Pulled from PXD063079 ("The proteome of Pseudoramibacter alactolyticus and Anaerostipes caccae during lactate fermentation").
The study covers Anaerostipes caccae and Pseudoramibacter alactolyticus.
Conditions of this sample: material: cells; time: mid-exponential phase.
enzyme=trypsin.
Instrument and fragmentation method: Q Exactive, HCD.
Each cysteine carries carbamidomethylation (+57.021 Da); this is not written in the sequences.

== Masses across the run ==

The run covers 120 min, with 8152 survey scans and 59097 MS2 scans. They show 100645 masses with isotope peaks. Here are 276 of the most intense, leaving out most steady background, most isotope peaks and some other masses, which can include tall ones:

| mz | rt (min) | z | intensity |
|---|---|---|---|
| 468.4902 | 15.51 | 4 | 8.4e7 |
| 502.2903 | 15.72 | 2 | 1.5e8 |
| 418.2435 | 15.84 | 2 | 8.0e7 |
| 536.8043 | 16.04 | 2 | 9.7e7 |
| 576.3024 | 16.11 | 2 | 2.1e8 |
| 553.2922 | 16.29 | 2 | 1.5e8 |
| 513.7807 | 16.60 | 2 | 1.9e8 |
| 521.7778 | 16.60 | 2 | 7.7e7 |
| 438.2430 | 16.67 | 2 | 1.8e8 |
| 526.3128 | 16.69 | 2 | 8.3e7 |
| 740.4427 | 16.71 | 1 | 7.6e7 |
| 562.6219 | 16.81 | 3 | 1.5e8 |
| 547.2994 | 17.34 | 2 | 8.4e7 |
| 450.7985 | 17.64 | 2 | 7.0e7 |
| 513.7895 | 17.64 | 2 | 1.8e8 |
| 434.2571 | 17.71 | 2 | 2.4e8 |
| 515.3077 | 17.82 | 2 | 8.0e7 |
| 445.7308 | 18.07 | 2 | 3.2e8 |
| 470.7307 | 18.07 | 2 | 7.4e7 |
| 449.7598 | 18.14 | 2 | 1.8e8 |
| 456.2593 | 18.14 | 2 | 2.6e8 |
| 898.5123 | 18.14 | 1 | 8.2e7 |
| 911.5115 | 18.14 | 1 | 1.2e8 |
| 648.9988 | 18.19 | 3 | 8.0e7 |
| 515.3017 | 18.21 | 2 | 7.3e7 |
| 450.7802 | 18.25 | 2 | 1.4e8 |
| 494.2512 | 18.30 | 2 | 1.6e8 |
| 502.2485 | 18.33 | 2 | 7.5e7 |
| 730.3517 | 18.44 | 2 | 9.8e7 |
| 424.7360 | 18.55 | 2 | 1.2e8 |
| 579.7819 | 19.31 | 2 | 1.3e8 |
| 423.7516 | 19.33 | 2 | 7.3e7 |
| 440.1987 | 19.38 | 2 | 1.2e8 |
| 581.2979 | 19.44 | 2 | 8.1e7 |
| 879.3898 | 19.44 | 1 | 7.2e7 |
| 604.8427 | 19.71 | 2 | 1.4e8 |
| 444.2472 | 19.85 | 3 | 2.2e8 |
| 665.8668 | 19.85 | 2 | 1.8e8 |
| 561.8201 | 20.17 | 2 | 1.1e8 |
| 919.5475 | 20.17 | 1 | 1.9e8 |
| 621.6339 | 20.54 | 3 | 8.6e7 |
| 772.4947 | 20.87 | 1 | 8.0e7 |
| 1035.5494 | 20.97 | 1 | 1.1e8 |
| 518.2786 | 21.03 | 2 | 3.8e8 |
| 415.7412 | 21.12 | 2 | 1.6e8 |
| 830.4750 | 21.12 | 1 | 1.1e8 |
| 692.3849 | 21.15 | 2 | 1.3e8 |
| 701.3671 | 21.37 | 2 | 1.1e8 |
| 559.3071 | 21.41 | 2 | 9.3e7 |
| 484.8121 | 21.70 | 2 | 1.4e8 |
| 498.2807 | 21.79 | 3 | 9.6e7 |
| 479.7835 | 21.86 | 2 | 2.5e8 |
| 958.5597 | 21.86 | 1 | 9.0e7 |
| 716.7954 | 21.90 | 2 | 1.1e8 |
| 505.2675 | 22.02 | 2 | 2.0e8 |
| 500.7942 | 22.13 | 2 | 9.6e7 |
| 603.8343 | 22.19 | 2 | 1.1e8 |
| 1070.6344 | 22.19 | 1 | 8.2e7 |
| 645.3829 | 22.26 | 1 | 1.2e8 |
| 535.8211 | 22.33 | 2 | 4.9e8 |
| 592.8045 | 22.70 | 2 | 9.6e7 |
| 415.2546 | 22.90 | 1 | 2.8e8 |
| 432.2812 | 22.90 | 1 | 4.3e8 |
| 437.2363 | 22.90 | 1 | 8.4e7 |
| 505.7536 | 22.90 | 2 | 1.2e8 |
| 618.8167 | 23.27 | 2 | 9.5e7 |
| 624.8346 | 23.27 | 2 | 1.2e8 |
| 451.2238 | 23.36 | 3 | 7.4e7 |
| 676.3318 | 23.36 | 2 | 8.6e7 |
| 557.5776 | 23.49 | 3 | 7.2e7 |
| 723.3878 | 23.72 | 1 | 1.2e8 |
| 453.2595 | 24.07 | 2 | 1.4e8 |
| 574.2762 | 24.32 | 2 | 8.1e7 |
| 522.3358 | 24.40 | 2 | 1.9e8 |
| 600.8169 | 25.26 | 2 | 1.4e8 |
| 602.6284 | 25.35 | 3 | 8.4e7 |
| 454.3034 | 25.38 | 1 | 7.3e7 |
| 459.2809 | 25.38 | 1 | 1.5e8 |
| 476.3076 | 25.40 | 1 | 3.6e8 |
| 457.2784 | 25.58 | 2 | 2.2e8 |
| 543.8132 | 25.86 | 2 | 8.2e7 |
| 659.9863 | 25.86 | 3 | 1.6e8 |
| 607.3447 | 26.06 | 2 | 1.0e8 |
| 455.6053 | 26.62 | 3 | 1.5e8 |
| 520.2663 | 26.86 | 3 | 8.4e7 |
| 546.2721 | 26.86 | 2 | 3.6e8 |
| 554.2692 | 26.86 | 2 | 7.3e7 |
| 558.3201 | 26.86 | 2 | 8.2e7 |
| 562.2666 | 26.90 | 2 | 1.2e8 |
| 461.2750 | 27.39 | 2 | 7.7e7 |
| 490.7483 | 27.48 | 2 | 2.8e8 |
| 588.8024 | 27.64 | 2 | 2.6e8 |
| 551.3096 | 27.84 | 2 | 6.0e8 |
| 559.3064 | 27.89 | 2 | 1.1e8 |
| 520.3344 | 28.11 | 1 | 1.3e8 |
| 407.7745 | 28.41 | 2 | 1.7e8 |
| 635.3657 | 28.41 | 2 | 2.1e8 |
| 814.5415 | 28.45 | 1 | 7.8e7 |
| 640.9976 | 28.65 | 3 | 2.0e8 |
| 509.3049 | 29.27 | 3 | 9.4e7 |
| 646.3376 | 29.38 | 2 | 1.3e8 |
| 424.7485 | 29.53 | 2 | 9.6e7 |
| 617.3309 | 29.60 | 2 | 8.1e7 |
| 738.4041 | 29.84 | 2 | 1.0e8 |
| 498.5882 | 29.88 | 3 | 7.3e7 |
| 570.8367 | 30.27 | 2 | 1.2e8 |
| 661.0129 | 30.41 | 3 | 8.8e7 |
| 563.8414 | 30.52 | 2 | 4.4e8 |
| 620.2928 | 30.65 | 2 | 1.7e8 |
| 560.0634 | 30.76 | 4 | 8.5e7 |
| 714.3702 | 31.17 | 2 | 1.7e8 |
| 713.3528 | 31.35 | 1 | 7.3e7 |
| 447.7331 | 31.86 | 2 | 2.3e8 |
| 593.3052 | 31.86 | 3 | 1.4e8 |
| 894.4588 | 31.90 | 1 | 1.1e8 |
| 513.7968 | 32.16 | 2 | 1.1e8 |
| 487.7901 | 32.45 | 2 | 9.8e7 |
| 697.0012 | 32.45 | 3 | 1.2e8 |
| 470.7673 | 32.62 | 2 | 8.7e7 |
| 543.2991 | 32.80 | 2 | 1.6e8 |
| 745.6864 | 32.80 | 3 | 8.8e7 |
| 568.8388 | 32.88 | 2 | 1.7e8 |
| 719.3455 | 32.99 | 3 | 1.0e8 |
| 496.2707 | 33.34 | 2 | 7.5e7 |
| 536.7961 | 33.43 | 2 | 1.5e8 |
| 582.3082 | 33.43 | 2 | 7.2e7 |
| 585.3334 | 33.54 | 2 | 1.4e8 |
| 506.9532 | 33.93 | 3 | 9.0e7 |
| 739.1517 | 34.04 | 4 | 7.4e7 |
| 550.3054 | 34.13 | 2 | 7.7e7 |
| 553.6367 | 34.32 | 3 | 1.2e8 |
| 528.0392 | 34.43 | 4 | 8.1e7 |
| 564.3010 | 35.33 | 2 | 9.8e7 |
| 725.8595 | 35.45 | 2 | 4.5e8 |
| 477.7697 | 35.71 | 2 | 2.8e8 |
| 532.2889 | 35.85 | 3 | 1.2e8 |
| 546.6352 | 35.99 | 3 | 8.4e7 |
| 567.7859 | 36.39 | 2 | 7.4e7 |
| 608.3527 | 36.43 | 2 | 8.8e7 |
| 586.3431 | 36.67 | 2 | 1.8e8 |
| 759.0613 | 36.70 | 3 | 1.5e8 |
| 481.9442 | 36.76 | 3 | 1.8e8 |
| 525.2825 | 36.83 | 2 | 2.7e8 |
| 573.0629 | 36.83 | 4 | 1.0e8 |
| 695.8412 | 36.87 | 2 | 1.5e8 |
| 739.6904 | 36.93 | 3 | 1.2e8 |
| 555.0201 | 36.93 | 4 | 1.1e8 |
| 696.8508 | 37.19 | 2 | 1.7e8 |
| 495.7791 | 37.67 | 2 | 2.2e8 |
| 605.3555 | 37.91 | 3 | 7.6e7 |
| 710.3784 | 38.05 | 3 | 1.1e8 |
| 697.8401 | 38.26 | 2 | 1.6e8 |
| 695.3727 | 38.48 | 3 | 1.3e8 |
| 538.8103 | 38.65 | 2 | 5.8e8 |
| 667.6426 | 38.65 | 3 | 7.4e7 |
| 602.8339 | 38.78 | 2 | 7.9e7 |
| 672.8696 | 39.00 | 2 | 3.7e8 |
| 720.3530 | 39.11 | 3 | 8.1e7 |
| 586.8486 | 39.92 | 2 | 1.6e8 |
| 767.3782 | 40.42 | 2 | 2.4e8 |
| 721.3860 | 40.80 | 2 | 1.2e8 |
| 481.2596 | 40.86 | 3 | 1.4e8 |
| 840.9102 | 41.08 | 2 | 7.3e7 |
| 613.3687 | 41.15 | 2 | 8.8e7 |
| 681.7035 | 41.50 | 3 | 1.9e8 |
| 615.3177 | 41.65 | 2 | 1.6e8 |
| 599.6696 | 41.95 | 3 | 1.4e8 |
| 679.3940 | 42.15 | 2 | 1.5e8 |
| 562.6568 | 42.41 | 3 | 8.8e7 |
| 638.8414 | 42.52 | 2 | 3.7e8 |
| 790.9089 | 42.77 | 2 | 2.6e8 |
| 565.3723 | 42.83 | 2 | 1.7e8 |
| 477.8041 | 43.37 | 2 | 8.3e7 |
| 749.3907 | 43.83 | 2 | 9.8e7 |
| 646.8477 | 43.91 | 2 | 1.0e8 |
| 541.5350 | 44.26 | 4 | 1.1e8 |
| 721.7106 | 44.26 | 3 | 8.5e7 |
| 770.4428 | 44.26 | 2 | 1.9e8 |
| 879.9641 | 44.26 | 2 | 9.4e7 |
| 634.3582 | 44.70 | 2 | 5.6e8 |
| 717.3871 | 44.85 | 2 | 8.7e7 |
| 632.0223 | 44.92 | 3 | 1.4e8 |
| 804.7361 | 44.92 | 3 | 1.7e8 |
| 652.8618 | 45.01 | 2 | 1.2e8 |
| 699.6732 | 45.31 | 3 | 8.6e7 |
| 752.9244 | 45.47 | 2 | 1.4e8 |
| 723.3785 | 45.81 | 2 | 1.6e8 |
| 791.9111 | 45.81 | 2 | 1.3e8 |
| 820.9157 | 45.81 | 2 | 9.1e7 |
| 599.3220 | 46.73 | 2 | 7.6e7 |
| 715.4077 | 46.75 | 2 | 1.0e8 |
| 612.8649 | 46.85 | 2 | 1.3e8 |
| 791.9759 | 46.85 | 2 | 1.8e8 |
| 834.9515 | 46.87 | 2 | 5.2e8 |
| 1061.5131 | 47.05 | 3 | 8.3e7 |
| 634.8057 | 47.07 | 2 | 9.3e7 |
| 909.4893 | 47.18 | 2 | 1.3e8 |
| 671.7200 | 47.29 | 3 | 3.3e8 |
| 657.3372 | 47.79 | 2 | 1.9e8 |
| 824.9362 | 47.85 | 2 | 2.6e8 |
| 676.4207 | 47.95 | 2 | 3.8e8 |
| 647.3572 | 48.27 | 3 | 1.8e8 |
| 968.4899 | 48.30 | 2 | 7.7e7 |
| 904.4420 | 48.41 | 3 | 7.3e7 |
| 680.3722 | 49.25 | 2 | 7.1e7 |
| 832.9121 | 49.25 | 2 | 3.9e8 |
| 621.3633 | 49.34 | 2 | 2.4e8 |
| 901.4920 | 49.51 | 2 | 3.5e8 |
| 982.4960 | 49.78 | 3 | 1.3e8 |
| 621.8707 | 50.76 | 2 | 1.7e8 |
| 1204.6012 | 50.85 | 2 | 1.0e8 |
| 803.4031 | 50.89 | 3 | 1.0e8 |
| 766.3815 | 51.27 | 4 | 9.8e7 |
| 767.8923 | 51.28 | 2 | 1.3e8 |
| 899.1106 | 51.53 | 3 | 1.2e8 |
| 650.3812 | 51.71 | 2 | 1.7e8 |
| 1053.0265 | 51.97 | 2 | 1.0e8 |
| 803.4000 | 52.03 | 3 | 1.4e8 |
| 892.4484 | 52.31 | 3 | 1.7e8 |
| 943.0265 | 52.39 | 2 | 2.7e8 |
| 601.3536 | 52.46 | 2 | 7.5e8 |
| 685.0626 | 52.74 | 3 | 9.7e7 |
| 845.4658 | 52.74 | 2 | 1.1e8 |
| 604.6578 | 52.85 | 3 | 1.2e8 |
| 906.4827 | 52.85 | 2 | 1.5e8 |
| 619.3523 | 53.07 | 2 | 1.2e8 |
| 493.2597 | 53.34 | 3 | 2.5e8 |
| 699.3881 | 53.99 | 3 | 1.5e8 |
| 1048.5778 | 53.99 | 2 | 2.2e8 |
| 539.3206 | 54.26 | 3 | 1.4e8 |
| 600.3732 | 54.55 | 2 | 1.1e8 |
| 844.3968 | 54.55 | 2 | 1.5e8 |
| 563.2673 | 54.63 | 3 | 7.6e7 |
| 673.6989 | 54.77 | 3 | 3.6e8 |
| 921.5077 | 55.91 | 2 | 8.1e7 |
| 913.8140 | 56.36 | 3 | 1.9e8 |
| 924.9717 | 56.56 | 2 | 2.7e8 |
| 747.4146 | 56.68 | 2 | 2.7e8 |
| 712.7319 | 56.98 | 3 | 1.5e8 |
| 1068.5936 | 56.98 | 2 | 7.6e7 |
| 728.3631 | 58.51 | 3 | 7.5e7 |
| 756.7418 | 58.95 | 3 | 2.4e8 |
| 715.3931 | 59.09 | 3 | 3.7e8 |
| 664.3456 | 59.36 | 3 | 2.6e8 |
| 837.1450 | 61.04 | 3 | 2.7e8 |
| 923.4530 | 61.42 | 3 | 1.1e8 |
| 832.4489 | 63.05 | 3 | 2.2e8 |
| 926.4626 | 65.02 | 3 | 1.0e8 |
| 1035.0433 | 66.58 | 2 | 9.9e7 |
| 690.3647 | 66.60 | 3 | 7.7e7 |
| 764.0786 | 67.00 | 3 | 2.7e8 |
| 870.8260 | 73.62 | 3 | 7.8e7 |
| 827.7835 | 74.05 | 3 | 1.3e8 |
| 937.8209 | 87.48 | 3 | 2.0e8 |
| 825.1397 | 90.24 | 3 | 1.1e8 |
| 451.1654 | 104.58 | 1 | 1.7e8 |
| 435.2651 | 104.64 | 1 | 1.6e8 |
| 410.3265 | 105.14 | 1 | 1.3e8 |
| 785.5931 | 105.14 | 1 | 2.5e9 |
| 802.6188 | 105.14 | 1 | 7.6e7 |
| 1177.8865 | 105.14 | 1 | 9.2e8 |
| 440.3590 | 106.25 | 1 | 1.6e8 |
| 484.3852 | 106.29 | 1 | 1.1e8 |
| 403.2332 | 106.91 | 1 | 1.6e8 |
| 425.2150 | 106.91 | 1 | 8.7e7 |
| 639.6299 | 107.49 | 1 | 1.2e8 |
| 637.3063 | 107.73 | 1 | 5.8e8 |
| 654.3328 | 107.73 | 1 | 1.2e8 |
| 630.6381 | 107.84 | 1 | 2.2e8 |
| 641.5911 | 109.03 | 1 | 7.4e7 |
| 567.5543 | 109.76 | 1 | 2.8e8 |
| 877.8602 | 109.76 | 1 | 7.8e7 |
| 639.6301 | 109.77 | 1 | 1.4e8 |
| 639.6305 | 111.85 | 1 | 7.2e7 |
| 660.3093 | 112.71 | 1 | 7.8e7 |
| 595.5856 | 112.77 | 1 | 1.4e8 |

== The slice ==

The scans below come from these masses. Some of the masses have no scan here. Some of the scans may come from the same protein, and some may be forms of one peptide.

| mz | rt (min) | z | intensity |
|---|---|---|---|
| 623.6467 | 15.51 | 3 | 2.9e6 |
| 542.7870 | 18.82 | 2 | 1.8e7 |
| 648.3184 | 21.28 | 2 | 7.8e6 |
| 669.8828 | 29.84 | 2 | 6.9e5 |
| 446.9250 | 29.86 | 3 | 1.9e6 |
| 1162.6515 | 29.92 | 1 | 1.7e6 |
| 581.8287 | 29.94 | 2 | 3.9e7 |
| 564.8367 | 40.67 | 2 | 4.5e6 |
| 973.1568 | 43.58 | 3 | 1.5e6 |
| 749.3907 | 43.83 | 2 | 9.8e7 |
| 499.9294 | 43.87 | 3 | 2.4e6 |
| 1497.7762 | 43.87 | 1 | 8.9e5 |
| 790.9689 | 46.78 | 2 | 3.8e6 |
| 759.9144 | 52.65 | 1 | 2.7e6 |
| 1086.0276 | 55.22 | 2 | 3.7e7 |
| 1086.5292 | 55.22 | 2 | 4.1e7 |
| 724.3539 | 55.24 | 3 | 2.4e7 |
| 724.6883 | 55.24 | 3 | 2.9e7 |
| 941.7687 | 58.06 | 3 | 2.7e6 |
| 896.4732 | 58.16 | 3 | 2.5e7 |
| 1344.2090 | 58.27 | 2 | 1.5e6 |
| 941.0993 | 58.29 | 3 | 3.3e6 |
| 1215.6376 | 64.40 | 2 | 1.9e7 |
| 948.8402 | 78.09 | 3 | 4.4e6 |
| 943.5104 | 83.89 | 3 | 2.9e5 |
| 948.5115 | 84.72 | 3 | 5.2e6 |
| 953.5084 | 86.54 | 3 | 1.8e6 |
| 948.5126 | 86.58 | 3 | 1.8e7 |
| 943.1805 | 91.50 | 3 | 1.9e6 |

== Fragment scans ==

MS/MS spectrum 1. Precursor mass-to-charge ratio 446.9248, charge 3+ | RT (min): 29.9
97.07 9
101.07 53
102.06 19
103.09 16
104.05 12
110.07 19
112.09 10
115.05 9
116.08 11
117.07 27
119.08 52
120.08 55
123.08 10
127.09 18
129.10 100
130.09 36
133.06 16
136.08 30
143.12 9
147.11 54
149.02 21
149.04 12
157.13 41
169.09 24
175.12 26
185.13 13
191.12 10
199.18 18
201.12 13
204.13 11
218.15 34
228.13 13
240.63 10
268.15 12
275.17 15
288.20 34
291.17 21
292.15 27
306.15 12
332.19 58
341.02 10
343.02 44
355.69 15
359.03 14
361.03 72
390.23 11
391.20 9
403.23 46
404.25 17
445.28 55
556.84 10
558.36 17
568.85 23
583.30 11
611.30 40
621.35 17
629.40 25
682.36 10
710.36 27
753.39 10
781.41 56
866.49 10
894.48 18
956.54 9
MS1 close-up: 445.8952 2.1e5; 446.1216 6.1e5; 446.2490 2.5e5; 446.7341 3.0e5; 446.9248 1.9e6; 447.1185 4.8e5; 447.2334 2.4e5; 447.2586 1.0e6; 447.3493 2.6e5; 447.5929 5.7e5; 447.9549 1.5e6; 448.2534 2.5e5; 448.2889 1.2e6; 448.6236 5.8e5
Annotated peaks:
y1	147.11
y2	218.15
y3	275.17
y4	332.19
y5	445.28
y6	558.36
y7	629.40
y10	956.54
y11++	556.84
y12++	621.35
b4++	240.63
b5	611.30
b5++	306.15
b6	710.36
b6++	355.69
b7	781.41
b7++	391.20
b8	894.48
y1-H2O	129.10
y1-NH3	130.09
y2-NH3	201.12
a5	583.30
a8	866.49
int(LGG)	228.13
immonium E	102.06
immonium M	104.05
immonium R-NH3	112.09
Best match: PERPMVAILGGAK, 0.99
Source protein: Phosphoglycerate kinase (pgk, B0MGD2, Anaerostipes caccae)

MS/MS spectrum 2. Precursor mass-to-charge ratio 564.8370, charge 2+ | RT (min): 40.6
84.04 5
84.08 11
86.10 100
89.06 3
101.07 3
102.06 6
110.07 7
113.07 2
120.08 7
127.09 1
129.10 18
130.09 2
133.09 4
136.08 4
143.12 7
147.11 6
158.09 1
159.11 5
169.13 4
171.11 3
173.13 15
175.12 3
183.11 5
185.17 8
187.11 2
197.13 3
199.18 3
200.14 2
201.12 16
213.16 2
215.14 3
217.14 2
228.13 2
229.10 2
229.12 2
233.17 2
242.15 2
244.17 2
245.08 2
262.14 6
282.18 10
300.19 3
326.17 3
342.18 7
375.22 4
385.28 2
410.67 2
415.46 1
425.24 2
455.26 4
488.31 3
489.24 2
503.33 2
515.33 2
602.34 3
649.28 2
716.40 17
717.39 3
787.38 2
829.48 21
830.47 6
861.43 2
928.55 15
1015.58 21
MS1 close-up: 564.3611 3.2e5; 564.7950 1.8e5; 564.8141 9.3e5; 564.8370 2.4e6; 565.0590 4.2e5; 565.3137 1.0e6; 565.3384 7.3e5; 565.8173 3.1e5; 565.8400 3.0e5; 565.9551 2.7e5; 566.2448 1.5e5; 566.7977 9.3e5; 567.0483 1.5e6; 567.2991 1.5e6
Annotated peaks:
y1	147.11
y2	262.14
y3	375.22
y4	488.31
y5	602.34
y6	716.40
y7	829.48
y8	928.55
y9	1015.58
b2	201.12
b3	300.19
y1-H2O	129.10
y1-NH3	130.09
b2-H2O	183.11
b3-H2O	282.18
a2	173.13
int(SV-CO)	159.11
int(VI-CO)	185.17
int(SV)	187.11
int(IN-CO)	200.14
int(VI)	213.16
int(IN)	228.13
int(NN)	229.10
int(LD)	229.12
int(INN)	342.18
int(INNL)	455.26
immonium K-NH3	84.08
immonium L/I	86.10
Best match: ISVINNLLDK, 0.99
Source protein: Phosphoglycerate kinase (pgk, B0MGD2, Anaerostipes caccae)

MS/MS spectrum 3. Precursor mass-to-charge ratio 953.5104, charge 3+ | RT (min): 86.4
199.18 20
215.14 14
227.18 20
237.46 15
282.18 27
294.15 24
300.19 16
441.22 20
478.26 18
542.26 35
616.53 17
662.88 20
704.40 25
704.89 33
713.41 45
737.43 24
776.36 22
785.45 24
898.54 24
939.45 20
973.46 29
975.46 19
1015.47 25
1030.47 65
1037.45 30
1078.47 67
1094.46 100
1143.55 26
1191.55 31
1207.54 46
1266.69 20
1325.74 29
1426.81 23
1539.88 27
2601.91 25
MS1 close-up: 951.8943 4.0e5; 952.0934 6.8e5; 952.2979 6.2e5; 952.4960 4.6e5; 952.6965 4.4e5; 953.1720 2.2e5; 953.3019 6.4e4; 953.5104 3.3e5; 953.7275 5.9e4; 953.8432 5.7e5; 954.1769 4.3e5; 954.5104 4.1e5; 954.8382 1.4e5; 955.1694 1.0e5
Annotated peaks:
y2	294.15
y3	441.22
y4	542.26
y6	776.36
y9	1037.45
y10	1094.46
y11	1207.54
b3	300.19
b12++	662.88
b13++	713.41
y10-CH4SO	1030.47
y11-CH4SO	1143.55
b3-H2O	282.18
b7-NH3	737.43
b13-H2O++	704.40
b13-NH3++	704.89
int(LL-CO)	199.18
int(TL)	215.14
int(LL)	227.18
Best match: ISVINNLLDKVDTLIIGGGM[Oxidation]AYTFM[Oxidation]K, 0.90
Source protein: Phosphoglycerate kinase (pgk, B0MGD2, Anaerostipes caccae)

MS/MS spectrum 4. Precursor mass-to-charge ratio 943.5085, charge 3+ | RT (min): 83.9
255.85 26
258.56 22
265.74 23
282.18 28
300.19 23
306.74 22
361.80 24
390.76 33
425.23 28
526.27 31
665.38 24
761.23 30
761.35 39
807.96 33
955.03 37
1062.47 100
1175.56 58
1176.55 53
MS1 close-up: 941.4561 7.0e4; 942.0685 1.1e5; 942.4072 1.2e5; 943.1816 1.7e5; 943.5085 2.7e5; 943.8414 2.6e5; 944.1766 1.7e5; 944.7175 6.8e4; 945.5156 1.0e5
Annotated peaks:
y3	425.23
y4	526.27
y10	1062.47
y11	1175.56
b3	300.19
b3-H2O	282.18
Best match: ISVIN[Deamidated]NLLDKVDTLIIGGGMAYTFMK via the M+1 peak, 0.30 or ISVINN[Deamidated]LLDKVDTLIIGGGMAYTFMK via the M+1 peak, 0.25 or something else, 0.45
Source protein: Phosphoglycerate kinase (pgk, B0MGD2, Anaerostipes caccae), if the peptide is right

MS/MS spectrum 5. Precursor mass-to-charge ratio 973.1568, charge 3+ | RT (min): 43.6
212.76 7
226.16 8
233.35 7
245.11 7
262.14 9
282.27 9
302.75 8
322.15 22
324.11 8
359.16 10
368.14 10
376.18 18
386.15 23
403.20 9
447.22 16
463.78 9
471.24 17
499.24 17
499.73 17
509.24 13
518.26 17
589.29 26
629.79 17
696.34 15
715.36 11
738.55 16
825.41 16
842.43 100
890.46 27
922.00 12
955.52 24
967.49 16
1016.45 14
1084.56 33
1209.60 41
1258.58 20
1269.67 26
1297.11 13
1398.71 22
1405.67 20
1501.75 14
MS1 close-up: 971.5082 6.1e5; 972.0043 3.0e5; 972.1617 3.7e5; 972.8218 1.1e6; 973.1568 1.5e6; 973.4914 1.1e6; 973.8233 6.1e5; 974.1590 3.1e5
Annotated peaks:
y2	262.14
y3	376.18
y4	447.22
y5	518.26
y6	589.29
y9	842.43
y10	955.52
y11	1084.56
y13	1269.67
y14	1398.71
y25++	1209.60
b3	386.15
b4	499.24
b11	1016.45
b13	1258.58
b13++	629.79
b14	1405.67
y2-NH3	245.11
y3-NH3	359.16
y9-NH3	825.41
b3-CH4SO	322.15
b3-H2O	368.14
b11-H2O++	499.73
a4	471.24
Best match: M[Oxidation]THISTGGGASLEFLEGKELPGVAAANDK via the M+1 peak, 0.85 or MTH[Oxidation]ISTGGGASLEFLEGKELPGVAAANDK via the M+1 peak, 0.15
Source protein: Phosphoglycerate kinase (pgk, B0MGD2, Anaerostipes caccae)

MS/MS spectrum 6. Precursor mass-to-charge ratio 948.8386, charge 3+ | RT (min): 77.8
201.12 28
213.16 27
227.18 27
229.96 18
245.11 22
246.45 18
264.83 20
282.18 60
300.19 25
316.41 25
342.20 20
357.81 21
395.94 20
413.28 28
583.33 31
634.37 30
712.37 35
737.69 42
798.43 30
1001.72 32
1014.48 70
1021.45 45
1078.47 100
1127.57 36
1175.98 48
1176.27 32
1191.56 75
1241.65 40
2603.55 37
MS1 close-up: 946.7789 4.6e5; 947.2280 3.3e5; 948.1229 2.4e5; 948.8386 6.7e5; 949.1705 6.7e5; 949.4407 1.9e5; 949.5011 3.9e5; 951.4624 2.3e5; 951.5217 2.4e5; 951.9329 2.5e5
Annotated peaks:
y9	1021.45
y10	1078.47
y11	1191.56
b2	201.12
b3	300.19
b4	413.28
b3-H2O	282.18
int(N[Deamidated]LL)	342.20
Best match: ISVINN[Deamidated]LLDKVDTLIIGGGM[Oxidation]AYTFMK via the M+1 peak, 0.30 or ISVIN[Deamidated]NLLDKVDTLIIGGGM[Oxidation]AYTFMK via the M+1 peak, 0.25 or something else, 0.45
Source protein: Phosphoglycerate kinase (pgk, B0MGD2, Anaerostipes caccae), if the peptide is right

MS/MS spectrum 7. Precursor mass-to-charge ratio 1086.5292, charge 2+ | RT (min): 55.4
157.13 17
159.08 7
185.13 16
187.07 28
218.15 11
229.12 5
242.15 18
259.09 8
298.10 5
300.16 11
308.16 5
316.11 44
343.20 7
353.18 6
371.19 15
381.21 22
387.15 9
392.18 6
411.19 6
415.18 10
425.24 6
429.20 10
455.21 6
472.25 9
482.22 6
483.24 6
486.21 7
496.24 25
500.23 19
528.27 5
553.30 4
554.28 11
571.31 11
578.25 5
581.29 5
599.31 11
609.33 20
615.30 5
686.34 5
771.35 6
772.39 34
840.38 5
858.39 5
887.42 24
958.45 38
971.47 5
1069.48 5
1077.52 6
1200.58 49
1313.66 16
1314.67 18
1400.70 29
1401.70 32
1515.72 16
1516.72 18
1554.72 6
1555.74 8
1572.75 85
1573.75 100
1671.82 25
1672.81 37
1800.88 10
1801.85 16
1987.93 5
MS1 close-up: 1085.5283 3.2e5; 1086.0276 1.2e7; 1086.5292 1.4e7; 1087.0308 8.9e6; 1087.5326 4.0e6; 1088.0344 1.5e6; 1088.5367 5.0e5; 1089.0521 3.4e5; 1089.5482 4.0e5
Annotated peaks:
y2	218.15
y3	381.21
y4	496.24
y5	609.33
y6	772.39
y7	887.42
y8	958.45
y10	1200.58
y11	1313.66
y12	1400.70
y13	1515.72
y14	1572.75
y15	1671.82
b2	185.13
b3	242.15
b4	371.19
b5	500.23
b6	599.31
b8	771.35
b9	858.39
b10	971.47
y9-H2O	1069.48
b4-H2O	353.18
b5-H2O	482.22
b6-H2O	581.29
b9-H2O	840.38
a2	157.13
a4	343.20
a6	571.31
precursor-NH3++	1077.52
int(GE-CO)	159.08
int(GE)	187.07
int(EV)	229.12
int(EE)	259.09
int(GEE-H2O)	298.10
int(LGE)	300.16
int(GEE)	316.11
int(DYL)	392.18
int(GEEV)	415.18
int(LGEE)	429.20
y11 iso1	1314.67
y12 iso1	1401.70
y13 iso1	1516.72
y14 iso1	1573.75
y15 iso1	1672.81
Best match: ALGEEVGDSLLEADYLDYAK via the M+1 peak, 0.99
Source protein: Phosphoglycerate kinase (pgk, B0MGD2, Anaerostipes caccae)

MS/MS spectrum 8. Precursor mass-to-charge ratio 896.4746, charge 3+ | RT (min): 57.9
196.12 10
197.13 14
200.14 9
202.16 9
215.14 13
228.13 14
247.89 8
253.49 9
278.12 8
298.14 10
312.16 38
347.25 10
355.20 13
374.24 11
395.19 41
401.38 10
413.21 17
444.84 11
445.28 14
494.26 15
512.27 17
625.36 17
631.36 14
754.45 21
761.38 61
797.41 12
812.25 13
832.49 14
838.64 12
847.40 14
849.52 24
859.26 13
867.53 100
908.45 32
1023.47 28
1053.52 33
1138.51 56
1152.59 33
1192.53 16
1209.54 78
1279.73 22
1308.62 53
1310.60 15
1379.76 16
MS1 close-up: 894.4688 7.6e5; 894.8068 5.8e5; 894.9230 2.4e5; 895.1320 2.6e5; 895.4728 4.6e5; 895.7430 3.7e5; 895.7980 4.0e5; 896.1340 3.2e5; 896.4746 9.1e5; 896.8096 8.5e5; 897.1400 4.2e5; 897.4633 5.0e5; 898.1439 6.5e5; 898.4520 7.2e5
Annotated peaks:
y3	374.24
y4	445.28
y7	761.38
y8	908.45
y9	1023.47
y10	1138.51
y11	1209.54
y12	1308.62
b7	754.45
b8	867.53
b12	1279.73
y11-NH3	1192.53
b3-NH3	298.14
b8-H2O	849.52
b12-H2O++	631.36
int(PV)	197.13
int(NL-CO)	200.14
int(NL)	228.13
int(PVD)	312.16
int(PVDT)	413.21
int(PVDTV)	512.27
Best match: EKGVNLLIPVDTVVADDFSNDANIK via the M+1 peak, 0.90
Source protein: Phosphoglycerate kinase (pgk, B0MGD2, Anaerostipes caccae)

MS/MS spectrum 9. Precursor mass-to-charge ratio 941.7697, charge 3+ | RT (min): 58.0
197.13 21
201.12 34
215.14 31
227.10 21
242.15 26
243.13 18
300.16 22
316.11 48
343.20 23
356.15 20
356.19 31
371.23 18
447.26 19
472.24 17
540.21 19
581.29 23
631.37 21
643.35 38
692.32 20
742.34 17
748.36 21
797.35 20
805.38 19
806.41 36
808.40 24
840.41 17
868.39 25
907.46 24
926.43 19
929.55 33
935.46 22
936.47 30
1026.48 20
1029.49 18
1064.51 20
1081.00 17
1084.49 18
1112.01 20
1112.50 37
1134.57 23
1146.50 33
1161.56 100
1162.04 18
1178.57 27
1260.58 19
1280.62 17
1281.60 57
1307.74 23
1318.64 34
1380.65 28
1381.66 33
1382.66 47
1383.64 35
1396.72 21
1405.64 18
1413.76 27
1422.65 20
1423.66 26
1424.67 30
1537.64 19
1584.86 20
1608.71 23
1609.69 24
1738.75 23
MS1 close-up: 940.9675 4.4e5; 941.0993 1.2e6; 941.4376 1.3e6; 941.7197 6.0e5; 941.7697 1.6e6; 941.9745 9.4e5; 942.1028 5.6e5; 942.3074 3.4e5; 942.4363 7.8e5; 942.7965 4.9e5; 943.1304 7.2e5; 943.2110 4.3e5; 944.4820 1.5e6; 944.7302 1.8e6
Annotated peaks:
y4	540.21
y6	797.35
y7	868.39
y9	1146.50
y11	1422.65
y12	1537.64
y13	1608.71
y19++	1112.01
b3	242.15
b6-H2O	581.29
b14-H2O	1381.66
y19++ iso1	1112.50
b14-H2O iso1	1382.66
Best match: ALGEEVGDSLLEADYLDYAKEM[Oxidation]MDK via the M+2 peak, 0.45 or ALGEEVGDSLLEADYLDYAKEMM[Oxidation]DK via the M+2 peak, 0.45
Source protein: Phosphoglycerate kinase (pgk, B0MGD2, Anaerostipes caccae)

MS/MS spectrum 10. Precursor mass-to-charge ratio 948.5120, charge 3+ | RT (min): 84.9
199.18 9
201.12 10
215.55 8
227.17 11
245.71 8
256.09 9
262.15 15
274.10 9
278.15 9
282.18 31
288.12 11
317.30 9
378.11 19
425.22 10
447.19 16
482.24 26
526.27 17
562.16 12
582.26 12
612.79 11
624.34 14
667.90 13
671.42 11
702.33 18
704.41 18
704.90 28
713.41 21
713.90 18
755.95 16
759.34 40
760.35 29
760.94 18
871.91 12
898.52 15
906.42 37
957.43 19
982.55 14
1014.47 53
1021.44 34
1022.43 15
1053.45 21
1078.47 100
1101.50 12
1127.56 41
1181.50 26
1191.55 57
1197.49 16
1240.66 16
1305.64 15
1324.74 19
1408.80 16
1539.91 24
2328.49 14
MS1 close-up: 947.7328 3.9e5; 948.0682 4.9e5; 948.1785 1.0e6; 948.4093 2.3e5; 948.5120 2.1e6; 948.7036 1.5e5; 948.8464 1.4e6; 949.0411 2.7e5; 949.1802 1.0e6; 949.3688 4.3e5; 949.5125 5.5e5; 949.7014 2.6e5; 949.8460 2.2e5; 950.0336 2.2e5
Annotated peaks:
y2	278.15
y3	425.22
y4	526.27
y9	1021.44
y10	1078.47
y11	1191.55
b2	201.12
b9	982.55
b12	1324.74
b13++	713.41
y10-CH4SO	1014.47
b3-H2O	282.18
b6-NH3	624.34
b13-NH3	1408.80
b13-H2O++	704.41
b13-NH3++	704.90
b14-H2O++	760.94
Best match: ISVINNLLDKVDTLIIGGGM[Oxidation]AYTFMK via the M+1 peak, 0.90
Source protein: Phosphoglycerate kinase (pgk, B0MGD2, Anaerostipes caccae)

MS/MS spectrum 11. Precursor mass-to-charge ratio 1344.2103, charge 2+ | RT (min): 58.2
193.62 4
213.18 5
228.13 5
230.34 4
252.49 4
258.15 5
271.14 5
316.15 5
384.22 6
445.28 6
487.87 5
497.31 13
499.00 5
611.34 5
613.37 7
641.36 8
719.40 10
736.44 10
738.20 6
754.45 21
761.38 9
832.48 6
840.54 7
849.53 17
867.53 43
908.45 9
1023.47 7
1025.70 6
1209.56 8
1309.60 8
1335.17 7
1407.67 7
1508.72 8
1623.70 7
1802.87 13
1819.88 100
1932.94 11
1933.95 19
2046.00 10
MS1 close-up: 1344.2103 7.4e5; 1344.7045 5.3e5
Annotated peaks:
y4	445.28
y7	761.38
y8	908.45
y9	1023.47
y11	1209.56
y13	1407.67
y14	1508.72
y17	1819.88
y18	1932.94
y19	2046.00
b2	258.15
b6	641.36
b7	754.45
b8	867.53
b16++	832.48
y17-NH3	1802.87
b7-H2O	736.44
b8-H2O	849.53
a6	613.37
precursor-NH3++	1335.17
int(NL)	228.13
int(GVN)	271.14
int(VDT)	316.15
int(GVNL)	384.22
int(PVDTVV)	611.34
y18 iso1	1933.95
Best match: EKGVNLLIPVDTVVADDFSNDANIK via the M+1 peak, 0.90
Source protein: Phosphoglycerate kinase (pgk, B0MGD2, Anaerostipes caccae)

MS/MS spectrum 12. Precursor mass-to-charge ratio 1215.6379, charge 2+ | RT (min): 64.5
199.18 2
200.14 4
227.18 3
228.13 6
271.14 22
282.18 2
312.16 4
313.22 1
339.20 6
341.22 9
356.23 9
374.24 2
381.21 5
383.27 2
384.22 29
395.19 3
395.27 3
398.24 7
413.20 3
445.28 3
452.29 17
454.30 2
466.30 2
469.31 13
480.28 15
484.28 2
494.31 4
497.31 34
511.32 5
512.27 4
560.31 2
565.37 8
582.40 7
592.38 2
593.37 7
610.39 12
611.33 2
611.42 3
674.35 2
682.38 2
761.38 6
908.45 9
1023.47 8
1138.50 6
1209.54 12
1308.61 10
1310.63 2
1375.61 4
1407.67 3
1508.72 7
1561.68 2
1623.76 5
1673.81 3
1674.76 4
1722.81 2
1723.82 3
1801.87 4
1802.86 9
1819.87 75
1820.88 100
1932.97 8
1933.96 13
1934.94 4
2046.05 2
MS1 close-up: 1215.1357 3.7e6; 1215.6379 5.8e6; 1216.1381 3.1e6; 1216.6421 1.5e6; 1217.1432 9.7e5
Annotated peaks:
y3	374.24
y4	445.28
y5	560.31
y6	674.35
y7	761.38
y8	908.45
y9	1023.47
y10	1138.50
y11	1209.54
y12	1308.61
y13	1407.67
y14	1508.72
y15	1623.76
y16	1722.81
y17	1819.87
y19	2046.05
b3	271.14
b4	384.22
b5	497.31
b6	610.39
y3-H2O	356.23
y17-H2O	1801.87
b5-NH3	480.28
b6-H2O	592.38
b6-NH3	593.37
a5	469.31
a6	582.40
int(LL-CO)	199.18
int(NL-CO)	200.14
int(LL)	227.18
int(NL)	228.13
int(PVD)	312.16
int(NLL)	341.22
int(PVDT)	413.20
int(NLLI)	454.30
int(PVDTV)	512.27
y16 iso1	1723.82
y17-H2O iso1	1802.86
y17 iso1	1820.88
Best match: GVNLLIPVDTVVADDFSNDANIK via the M+1 peak, 0.99
Source protein: Phosphoglycerate kinase (pgk, B0MGD2, Anaerostipes caccae)

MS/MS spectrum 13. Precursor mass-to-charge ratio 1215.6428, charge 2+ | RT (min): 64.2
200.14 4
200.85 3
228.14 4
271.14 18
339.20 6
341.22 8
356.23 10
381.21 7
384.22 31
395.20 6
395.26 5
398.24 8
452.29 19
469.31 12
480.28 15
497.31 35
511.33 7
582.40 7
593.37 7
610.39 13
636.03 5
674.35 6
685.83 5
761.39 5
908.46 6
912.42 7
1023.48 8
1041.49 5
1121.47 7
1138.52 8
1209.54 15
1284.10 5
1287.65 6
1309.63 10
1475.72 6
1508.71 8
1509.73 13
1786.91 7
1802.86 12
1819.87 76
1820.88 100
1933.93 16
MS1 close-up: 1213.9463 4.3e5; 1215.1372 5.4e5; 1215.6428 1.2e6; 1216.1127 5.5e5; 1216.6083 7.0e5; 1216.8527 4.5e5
Annotated peaks:
y6	674.35
y7	761.39
y8	908.46
y9	1023.48
y10	1138.52
y11	1209.54
y14	1508.71
y17	1819.87
b3	271.14
b4	384.22
b5	497.31
b6	610.39
y3-H2O	356.23
y10-NH3	1121.47
y17-NH3	1802.86
b5-NH3	480.28
b6-NH3	593.37
a5	469.31
a6	582.40
int(NL-CO)	200.14
int(NL)	228.14
int(NLL)	341.22
y17 iso1	1820.88
Best match: GVNLLIPVDTVVADDFSNDANIK via the M+1 peak, 0.99
Source protein: Phosphoglycerate kinase (pgk, B0MGD2, Anaerostipes caccae)

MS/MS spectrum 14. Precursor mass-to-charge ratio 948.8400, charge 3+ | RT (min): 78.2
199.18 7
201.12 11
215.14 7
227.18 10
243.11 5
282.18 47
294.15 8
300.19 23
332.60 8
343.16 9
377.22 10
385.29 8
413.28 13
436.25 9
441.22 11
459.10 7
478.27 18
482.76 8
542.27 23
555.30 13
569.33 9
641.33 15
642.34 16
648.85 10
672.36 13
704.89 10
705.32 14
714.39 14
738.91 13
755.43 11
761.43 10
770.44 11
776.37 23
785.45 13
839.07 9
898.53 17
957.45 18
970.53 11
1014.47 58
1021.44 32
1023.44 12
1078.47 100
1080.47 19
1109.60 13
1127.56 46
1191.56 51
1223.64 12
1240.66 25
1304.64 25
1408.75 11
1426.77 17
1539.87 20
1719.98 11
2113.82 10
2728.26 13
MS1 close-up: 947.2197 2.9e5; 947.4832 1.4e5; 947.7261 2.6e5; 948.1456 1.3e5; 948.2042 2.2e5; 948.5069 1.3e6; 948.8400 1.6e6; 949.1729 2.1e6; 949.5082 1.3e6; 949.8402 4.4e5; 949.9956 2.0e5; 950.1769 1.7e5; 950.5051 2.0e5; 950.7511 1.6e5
Annotated peaks:
y2	294.15
y3	441.22
y4	542.27
y5	705.32
y6	776.37
y9	1021.44
y10	1078.47
y11	1191.56
y12	1304.64
b2	201.12
b3	300.19
b4	413.28
b6	642.34
b7	755.43
b13	1426.77
b14	1539.87
b14++	770.44
y3-CH4SO	377.22
y4-CH4SO	478.27
y5-CH4SO	641.33
y9-CH4SO	957.45
y10-CH4SO	1014.47
b3-H2O	282.18
b13-H2O	1408.75
b13-H2O++	704.89
b14-H2O++	761.43
int(LL-CO)	199.18
int(TL)	215.14
int(LL)	227.18
int(INN[Deamidated])	343.16
Best match: ISVINN[Deamidated]LLDKVDTLIIGGGMAYTFM[Oxidation]K via the M+1 peak, 0.60 or ISVIN[Deamidated]NLLDKVDTLIIGGGMAYTFM[Oxidation]K via the M+1 peak, 0.30
Source protein: Phosphoglycerate kinase (pgk, B0MGD2, Anaerostipes caccae)

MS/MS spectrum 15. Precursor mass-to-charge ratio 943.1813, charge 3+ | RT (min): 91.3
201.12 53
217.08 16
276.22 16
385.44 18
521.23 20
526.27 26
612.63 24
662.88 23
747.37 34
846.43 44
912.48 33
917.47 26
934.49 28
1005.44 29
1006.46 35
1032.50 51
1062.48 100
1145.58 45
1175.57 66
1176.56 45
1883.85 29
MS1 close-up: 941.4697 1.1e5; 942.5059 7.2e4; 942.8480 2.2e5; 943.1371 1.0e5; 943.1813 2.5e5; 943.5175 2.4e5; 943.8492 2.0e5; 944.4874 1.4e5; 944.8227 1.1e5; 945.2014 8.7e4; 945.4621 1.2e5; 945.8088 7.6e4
Annotated peaks:
y4	526.27
y9	1005.44
y10	1062.48
y11	1175.57
b2	201.12
b12++	662.88
Best match: ISVINNLLDKVDTLIIGGGMAYTFMK via the M+1 peak, 0.60 or something else, 0.40
Source protein: Phosphoglycerate kinase (pgk, B0MGD2, Anaerostipes caccae), if the peptide is right

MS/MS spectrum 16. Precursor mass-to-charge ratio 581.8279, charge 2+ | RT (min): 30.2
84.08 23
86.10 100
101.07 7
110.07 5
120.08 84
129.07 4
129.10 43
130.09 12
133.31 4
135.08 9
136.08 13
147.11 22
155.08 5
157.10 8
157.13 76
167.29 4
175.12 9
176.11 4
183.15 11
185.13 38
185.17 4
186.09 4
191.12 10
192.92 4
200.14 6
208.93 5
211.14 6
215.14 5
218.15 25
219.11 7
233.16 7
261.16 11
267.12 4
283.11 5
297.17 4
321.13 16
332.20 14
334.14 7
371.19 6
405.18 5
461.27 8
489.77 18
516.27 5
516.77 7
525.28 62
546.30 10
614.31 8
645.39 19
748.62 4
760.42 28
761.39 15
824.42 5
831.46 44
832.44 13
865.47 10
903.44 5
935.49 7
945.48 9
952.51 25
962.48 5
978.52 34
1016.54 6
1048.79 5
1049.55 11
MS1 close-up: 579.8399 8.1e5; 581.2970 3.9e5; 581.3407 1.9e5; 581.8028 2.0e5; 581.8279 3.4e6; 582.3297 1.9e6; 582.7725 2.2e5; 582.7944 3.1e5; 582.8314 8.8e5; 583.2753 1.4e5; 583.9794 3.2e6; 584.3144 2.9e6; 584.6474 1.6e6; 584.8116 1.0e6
Annotated peaks:
y1	147.11
y2	218.15
y4	461.27
y6	645.39
y7	760.42
y8	831.46
y9	978.52
y9++	489.77
y10++	546.30
b2	185.13
b3	332.20
b10	1016.54
y1-H2O	129.10
y1-NH3	130.09
y2-H2O	200.14
a2	157.13
int(FA-CO)	191.12
int(FA)	219.11
int(FAD)	334.14
int(ADAL)	371.19
int(FADA)	405.18
immonium K-NH3	84.08
immonium L/I	86.10
immonium F	120.08
Best match: ALFADALKDAK, 0.99
Source protein: Phosphoglycerate kinase (pgk, B0MGD2, Anaerostipes caccae)

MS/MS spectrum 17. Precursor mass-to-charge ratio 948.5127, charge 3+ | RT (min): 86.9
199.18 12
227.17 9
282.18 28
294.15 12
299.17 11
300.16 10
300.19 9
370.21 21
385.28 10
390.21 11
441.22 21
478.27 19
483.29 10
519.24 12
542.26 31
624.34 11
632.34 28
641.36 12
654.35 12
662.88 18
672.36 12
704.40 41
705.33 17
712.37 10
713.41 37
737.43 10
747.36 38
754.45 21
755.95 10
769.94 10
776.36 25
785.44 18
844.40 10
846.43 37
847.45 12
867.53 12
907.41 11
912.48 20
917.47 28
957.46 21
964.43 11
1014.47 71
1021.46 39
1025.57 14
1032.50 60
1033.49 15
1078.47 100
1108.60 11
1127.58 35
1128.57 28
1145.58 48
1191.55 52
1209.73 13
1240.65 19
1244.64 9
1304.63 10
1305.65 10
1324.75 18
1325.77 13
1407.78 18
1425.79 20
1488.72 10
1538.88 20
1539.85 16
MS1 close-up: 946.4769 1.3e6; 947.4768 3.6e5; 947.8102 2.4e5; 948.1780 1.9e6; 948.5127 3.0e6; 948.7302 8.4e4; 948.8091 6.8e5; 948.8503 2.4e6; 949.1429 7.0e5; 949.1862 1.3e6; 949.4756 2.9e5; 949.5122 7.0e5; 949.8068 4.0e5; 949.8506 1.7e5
Annotated peaks:
y2	294.15
y3	441.22
y4	542.26
y5	705.33
y6	776.36
y7	907.41
y8	964.43
y9	1021.46
y10	1078.47
y11	1191.55
y12	1304.63
b3	300.19
b6	641.36
b7	754.45
b8	867.53
b11	1209.73
b12	1324.75
b12++	662.88
b13	1425.79
b13++	713.41
b14	1538.88
b14++	769.94
y4-CH4SO	478.27
y6-CH4SO	712.37
y9-CH4SO	957.46
y10-CH4SO	1014.47
b3-H2O	282.18
b6-NH3	624.34
b7-NH3	737.43
b13-H2O	1407.78
b13-H2O++	704.40
b20-NH3++	1025.57
int(LL-CO)	199.18
int(LL)	227.17
Best match: ISVINNLLDKVDTLIIGGGMAYTFM[Oxidation]K via the M+1 peak, 0.99
Source protein: Phosphoglycerate kinase (pgk, B0MGD2, Anaerostipes caccae)

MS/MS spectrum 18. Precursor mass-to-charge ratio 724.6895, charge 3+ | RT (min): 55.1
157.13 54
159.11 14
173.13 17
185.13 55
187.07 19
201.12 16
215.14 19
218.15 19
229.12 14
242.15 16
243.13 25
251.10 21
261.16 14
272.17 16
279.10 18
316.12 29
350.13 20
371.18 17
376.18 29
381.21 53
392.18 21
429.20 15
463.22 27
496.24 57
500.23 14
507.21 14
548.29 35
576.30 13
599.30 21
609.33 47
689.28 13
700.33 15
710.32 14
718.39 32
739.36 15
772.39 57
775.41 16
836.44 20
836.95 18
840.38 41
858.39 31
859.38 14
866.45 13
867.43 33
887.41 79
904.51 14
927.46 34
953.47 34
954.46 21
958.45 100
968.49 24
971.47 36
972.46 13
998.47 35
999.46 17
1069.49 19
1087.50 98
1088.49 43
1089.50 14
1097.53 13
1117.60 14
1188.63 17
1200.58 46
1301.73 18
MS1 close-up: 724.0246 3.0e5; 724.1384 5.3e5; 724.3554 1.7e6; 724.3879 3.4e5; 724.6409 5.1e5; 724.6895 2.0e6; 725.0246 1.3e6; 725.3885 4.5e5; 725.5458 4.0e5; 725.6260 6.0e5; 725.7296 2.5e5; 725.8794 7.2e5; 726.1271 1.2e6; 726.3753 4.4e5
Annotated peaks:
y2	218.15
y3	381.21
y4	496.24
y5	609.33
y6	772.39
y7	887.41
y8	958.45
y9	1087.50
y10	1200.58
b2	185.13
b3	242.15
b5	500.23
b6	599.30
b9	858.39
b10	971.47
y2-NH3	201.12
y9-H2O	1069.49
b9-H2O	840.38
b10-H2O	953.47
a2	157.13
int(GE)	187.07
int(LE-CO)	215.14
int(EV)	229.12
int(LE)	243.13
int(DY-CO)	251.10
int(DY)	279.10
int(GEE)	316.12
int(ADY)	350.13
int(DYL)	392.18
int(LGEE)	429.20
int(ADYL)	463.22
int(DYLD)	507.21
Best match: ALGEEVGDSLLEADYLDYAK via the M+1 peak, 0.99
Source protein: Phosphoglycerate kinase (pgk, B0MGD2, Anaerostipes caccae)

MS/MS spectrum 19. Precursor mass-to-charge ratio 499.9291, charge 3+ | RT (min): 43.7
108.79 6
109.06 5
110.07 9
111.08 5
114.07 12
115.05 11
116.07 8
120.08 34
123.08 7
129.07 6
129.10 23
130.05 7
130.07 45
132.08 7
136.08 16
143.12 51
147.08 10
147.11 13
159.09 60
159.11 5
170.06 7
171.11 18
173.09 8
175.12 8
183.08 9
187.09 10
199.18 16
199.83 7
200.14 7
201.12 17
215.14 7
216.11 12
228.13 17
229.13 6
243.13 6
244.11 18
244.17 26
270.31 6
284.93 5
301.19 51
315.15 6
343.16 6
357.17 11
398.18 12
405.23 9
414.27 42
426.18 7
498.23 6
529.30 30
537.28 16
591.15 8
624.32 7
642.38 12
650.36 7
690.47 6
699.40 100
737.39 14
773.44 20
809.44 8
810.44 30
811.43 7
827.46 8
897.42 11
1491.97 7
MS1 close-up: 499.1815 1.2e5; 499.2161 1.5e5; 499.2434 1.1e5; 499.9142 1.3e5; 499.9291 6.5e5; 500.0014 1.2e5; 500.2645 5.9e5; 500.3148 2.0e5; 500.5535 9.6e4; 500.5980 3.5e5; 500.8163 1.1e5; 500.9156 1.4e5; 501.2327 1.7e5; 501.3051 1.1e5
Annotated peaks:
y1	147.11
y2	244.17
y3	301.19
y4	414.27
y5	529.30
y6	642.38
y7	699.40
y8	827.46
b2	115.05
b3	228.13
b4	357.17
y1-H2O	129.10
y8-H2O	809.44
y8-NH3	810.44
y8-H2O++	405.23
a3	200.14
int(AG)	129.07
int(GI-CO)	143.12
int(GI)	171.11
int(IE-CO)	215.14
int(GW-CO)	216.11
int(IE)	243.13
int(GW)	244.11
int(WQ)	315.15
immonium W	159.09
b3 iso1	229.13
Best match: GGIEAGWQGLDIGPK, 0.99
Source protein: Phosphoglycerate kinase (pgk, B0MGD2, Anaerostipes caccae)

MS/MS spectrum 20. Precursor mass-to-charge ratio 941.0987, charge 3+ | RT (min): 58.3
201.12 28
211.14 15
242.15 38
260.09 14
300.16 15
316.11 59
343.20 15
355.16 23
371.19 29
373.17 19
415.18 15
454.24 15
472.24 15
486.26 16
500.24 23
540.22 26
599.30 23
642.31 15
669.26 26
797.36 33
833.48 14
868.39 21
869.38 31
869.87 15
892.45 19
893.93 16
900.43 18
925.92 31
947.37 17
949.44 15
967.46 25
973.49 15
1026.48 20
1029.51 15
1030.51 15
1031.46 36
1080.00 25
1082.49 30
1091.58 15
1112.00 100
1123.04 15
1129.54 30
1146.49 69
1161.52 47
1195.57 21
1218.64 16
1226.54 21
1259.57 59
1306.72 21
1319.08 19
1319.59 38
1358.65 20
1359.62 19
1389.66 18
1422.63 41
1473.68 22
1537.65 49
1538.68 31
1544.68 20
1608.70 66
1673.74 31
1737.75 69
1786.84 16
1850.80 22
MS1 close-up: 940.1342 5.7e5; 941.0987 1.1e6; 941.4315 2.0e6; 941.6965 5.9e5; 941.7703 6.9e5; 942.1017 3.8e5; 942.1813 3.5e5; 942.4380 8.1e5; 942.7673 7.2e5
Annotated peaks:
y4	540.22
y5	669.26
y6	797.36
y7	868.39
y8	1031.46
y9	1146.49
y10	1259.57
y11	1422.63
y12	1537.65
y13	1608.70
y14	1737.75
y14++	869.38
y15	1850.80
y15++	925.92
y19++	1112.00
y20++	1161.52
y23++	1319.08
b3	242.15
b4	371.19
b5	500.24
b6	599.30
y8-CH4SO	967.46
y9-CH4SO	1082.49
y14-CH4SO	1673.74
y19-CH4SO++	1080.00
b12-H2O	1195.57
a4	343.20
a5	472.24
int(SL)	201.12
int(GDS)	260.09
int(LGE)	300.16
int(GEE)	316.11
int(GDSL)	373.17
int(GEEV)	415.18
y23++ iso1	1319.59
Best match: ALGEEVGDSLLEADYLDYAKEMM[Oxidation]DK, 0.60 or ALGEEVGDSLLEADYLDYAKEM[Oxidation]MDK, 0.40
Source protein: Phosphoglycerate kinase (pgk, B0MGD2, Anaerostipes caccae)

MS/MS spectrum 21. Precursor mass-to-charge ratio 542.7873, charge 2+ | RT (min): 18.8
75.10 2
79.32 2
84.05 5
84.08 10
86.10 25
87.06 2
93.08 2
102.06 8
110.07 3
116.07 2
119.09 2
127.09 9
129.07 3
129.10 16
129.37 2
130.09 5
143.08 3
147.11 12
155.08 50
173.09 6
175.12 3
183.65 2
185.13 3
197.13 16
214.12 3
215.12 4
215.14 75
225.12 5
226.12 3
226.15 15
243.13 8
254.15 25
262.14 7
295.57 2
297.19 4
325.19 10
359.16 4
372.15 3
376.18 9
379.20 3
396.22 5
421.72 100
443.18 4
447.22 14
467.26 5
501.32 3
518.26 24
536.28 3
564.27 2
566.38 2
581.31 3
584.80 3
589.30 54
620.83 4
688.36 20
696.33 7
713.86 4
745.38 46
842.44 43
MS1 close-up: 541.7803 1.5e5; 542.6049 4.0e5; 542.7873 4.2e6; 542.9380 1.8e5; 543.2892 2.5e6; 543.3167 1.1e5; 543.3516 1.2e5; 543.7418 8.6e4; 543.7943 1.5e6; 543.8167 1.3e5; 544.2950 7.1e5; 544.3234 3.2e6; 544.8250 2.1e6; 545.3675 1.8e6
Annotated peaks:
y1	147.11
y2	262.14
y3	376.18
y4	447.22
y5	518.26
y6	589.30
y7	688.36
y8	745.38
y9	842.44
y9++	421.72
b2	243.13
y1-H2O	129.10
y1-NH3	130.09
y3-NH3	359.16
b2-H2O	225.12
b4-H2O	379.20
a1	102.06
a2	215.14
int(PG-CO)	127.09
int(AA)	143.08
int(PG)	155.08
int(AAA)	214.12
int(PGV)	254.15
int(PGVA)	325.19
int(AAND)	372.15
int(PGVAA)	396.22
int(PGVAAA)	467.26
immonium E-H2O	84.05
immonium K-NH3	84.08
immonium L/I	86.10
immonium N	87.06
Best match: ELPGVAAANDK, 0.99
Source protein: Phosphoglycerate kinase (pgk, B0MGD2, Anaerostipes caccae)

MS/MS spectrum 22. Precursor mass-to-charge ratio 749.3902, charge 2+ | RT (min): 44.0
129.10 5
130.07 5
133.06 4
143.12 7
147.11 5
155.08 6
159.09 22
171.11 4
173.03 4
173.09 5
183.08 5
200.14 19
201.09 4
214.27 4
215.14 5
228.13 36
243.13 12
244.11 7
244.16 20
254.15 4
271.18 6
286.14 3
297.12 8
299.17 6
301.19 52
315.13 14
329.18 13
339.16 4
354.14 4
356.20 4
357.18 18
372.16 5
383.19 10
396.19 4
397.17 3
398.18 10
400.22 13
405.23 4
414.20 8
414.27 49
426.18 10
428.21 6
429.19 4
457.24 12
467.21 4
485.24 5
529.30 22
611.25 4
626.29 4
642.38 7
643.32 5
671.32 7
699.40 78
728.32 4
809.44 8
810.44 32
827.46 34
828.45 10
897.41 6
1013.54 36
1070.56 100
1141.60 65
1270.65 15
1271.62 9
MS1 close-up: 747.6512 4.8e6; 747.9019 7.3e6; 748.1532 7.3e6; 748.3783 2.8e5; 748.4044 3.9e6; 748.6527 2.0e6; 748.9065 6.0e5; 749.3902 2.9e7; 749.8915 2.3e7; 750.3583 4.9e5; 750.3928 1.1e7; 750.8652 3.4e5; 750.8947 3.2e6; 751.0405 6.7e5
The same neutral mass as scan 19, at another charge and at about the same time. Recurring here: scan 19's y1, y2, y3, y4, y5, y6, y7 and y8.
Annotated peaks:
y1	147.11
y2	244.16
y3	301.19
y4	414.27
y5	529.30
y6	642.38
y7	699.40
y8	827.46
y9	1013.54
y10	1070.56
y11	1141.60
y12	1270.65
b3	228.13
b4	357.18
b5	428.21
b6	485.24
b7	671.32
y1-H2O	129.10
y8-H2O	809.44
y8-NH3	810.44
y8-H2O++	405.23
b4-H2O	339.16
a3	200.14
a4	329.18
a5	400.22
a6	457.24
a7	643.32
int(GI-CO)	143.12
int(GP)	155.08
int(GI)	171.11
int(EA-CO)	173.09
int(EA-H2O)	183.08
int(EA)	201.09
int(IE-CO)	215.14
int(IE)	243.13
int(GW)	244.11
int(GLD)	286.14
int(QGL)	299.17
int(DIGP)	383.19
int(QGLD)	414.20
int(GWQG)	429.19
immonium W	159.09
Best match: GGIEAGWQGLDIGPK, 0.99
Source protein: Phosphoglycerate kinase (pgk, B0MGD2, Anaerostipes caccae)

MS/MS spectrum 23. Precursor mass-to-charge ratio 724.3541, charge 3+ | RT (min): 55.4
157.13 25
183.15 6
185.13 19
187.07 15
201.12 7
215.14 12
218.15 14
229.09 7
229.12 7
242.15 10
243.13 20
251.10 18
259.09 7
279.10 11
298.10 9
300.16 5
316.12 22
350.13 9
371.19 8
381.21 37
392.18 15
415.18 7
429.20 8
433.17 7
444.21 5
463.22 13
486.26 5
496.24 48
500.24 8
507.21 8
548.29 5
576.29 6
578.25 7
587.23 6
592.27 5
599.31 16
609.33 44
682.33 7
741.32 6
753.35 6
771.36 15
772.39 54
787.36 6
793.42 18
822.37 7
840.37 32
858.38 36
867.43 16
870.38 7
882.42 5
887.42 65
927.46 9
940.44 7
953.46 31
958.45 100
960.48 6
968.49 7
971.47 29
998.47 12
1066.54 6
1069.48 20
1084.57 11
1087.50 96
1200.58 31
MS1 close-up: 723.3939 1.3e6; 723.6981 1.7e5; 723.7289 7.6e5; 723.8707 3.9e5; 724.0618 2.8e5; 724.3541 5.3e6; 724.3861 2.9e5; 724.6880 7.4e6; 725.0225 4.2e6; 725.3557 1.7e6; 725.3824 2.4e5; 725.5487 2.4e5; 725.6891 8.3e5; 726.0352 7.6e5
Annotated peaks:
y2	218.15
y3	381.21
y4	496.24
y5	609.33
y6	772.39
y7	887.42
y7++	444.21
y8	958.45
y9	1087.50
y10	1200.58
b2	185.13
b3	242.15
b4	371.19
b5	500.24
b6	599.31
b8	771.36
b9	858.38
b10	971.47
b11	1084.57
y2-NH3	201.12
y8-H2O	940.44
y9-H2O	1069.48
b8-H2O	753.35
b9-H2O	840.37
b10-H2O	953.46
b11-H2O	1066.54
a2	157.13
int(GE)	187.07
int(LE-CO)	215.14
int(EV)	229.12
int(LE)	243.13
int(DY-CO)	251.10
int(EE)	259.09
int(DY)	279.10
int(GEE-H2O)	298.10
int(LGE)	300.16
int(GEE)	316.12
int(ADY)	350.13
int(DYL)	392.18
int(GEEV)	415.18
int(LGEE)	429.20
int(ADYL)	463.22
int(DYLD)	507.21
Best match: ALGEEVGDSLLEADYLDYAK, 0.99
Source protein: Phosphoglycerate kinase (pgk, B0MGD2, Anaerostipes caccae)

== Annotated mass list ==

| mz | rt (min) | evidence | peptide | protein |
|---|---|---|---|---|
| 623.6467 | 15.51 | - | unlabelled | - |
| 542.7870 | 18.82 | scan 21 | ELPGVAAANDK | pgk |
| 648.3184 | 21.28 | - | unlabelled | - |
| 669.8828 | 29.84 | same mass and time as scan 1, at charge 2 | PERPMVAILGGAK | pgk |
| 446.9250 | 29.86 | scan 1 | PERPMVAILGGAK | pgk |
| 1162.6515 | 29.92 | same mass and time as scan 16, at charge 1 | ALFADALKDAK | pgk |
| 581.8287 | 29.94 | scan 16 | ALFADALKDAK | pgk |
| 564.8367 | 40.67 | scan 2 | ISVINNLLDK | pgk |
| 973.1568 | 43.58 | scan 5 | M[Oxidation]THISTGGGASLEFLEGKELPGVAAANDK via the M+1 peak (site uncertain) | pgk |
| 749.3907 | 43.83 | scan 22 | GGIEAGWQGLDIGPK | pgk |
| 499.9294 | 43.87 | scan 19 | GGIEAGWQGLDIGPK | pgk |
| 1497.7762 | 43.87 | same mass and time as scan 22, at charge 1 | GGIEAGWQGLDIGPK | pgk |
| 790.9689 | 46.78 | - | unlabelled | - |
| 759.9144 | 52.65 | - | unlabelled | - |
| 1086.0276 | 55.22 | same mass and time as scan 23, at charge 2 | ALGEEVGDSLLEADYLDYAK | pgk |
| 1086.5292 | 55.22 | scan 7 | ALGEEVGDSLLEADYLDYAK via the M+1 peak | pgk |
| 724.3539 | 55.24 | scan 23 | ALGEEVGDSLLEADYLDYAK | pgk |
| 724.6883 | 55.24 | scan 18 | ALGEEVGDSLLEADYLDYAK via the M+1 peak | pgk |
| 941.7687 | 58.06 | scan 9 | ALGEEVGDSLLEADYLDYAKEM[Oxidation]MDK via the M+2 peak (site uncertain) | pgk |
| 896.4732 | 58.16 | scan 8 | EKGVNLLIPVDTVVADDFSNDANIK via the M+1 peak | pgk |
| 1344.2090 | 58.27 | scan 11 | EKGVNLLIPVDTVVADDFSNDANIK via the M+1 peak | pgk |
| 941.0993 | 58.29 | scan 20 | ALGEEVGDSLLEADYLDYAKEMM[Oxidation]DK (site uncertain) | pgk |
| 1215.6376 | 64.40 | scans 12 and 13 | GVNLLIPVDTVVADDFSNDANIK via the M+1 peak | pgk |
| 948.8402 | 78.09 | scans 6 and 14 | ISVINN[Deamidated]LLDKVDTLIIGGGMAYTFM[Oxidation]K via the M+1 peak (uncertain) | pgk |
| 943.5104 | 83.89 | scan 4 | ISVIN[Deamidated]NLLDKVDTLIIGGGMAYTFMK via the M+1 peak (only a guess) | pgk, if the peptide is right |
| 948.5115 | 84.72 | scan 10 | ISVINNLLDKVDTLIIGGGM[Oxidation]AYTFMK via the M+1 peak | pgk |
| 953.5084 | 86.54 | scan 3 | ISVINNLLDKVDTLIIGGGM[Oxidation]AYTFM[Oxidation]K | pgk |
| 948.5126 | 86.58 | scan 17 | ISVINNLLDKVDTLIIGGGMAYTFM[Oxidation]K via the M+1 peak | pgk |
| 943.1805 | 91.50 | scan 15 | ISVINNLLDKVDTLIIGGGMAYTFMK via the M+1 peak (uncertain) | pgk, if the peptide is right |

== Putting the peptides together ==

- Scans 1, 2, 3, 5, 7, 8, 9, 10, 11, 12, 13, 14, 16, 17, 18, 19, 20, 21, 22 and 23: 11 peptides of Phosphoglycerate kinase (pgk, B0MGD2, Anaerostipes caccae). These scans cover residues 189-201, 206-256, 259-283, 288-302, 305-315 and 369-397 of its 397 residues. Scans 4, 6 and 15 may belong here too.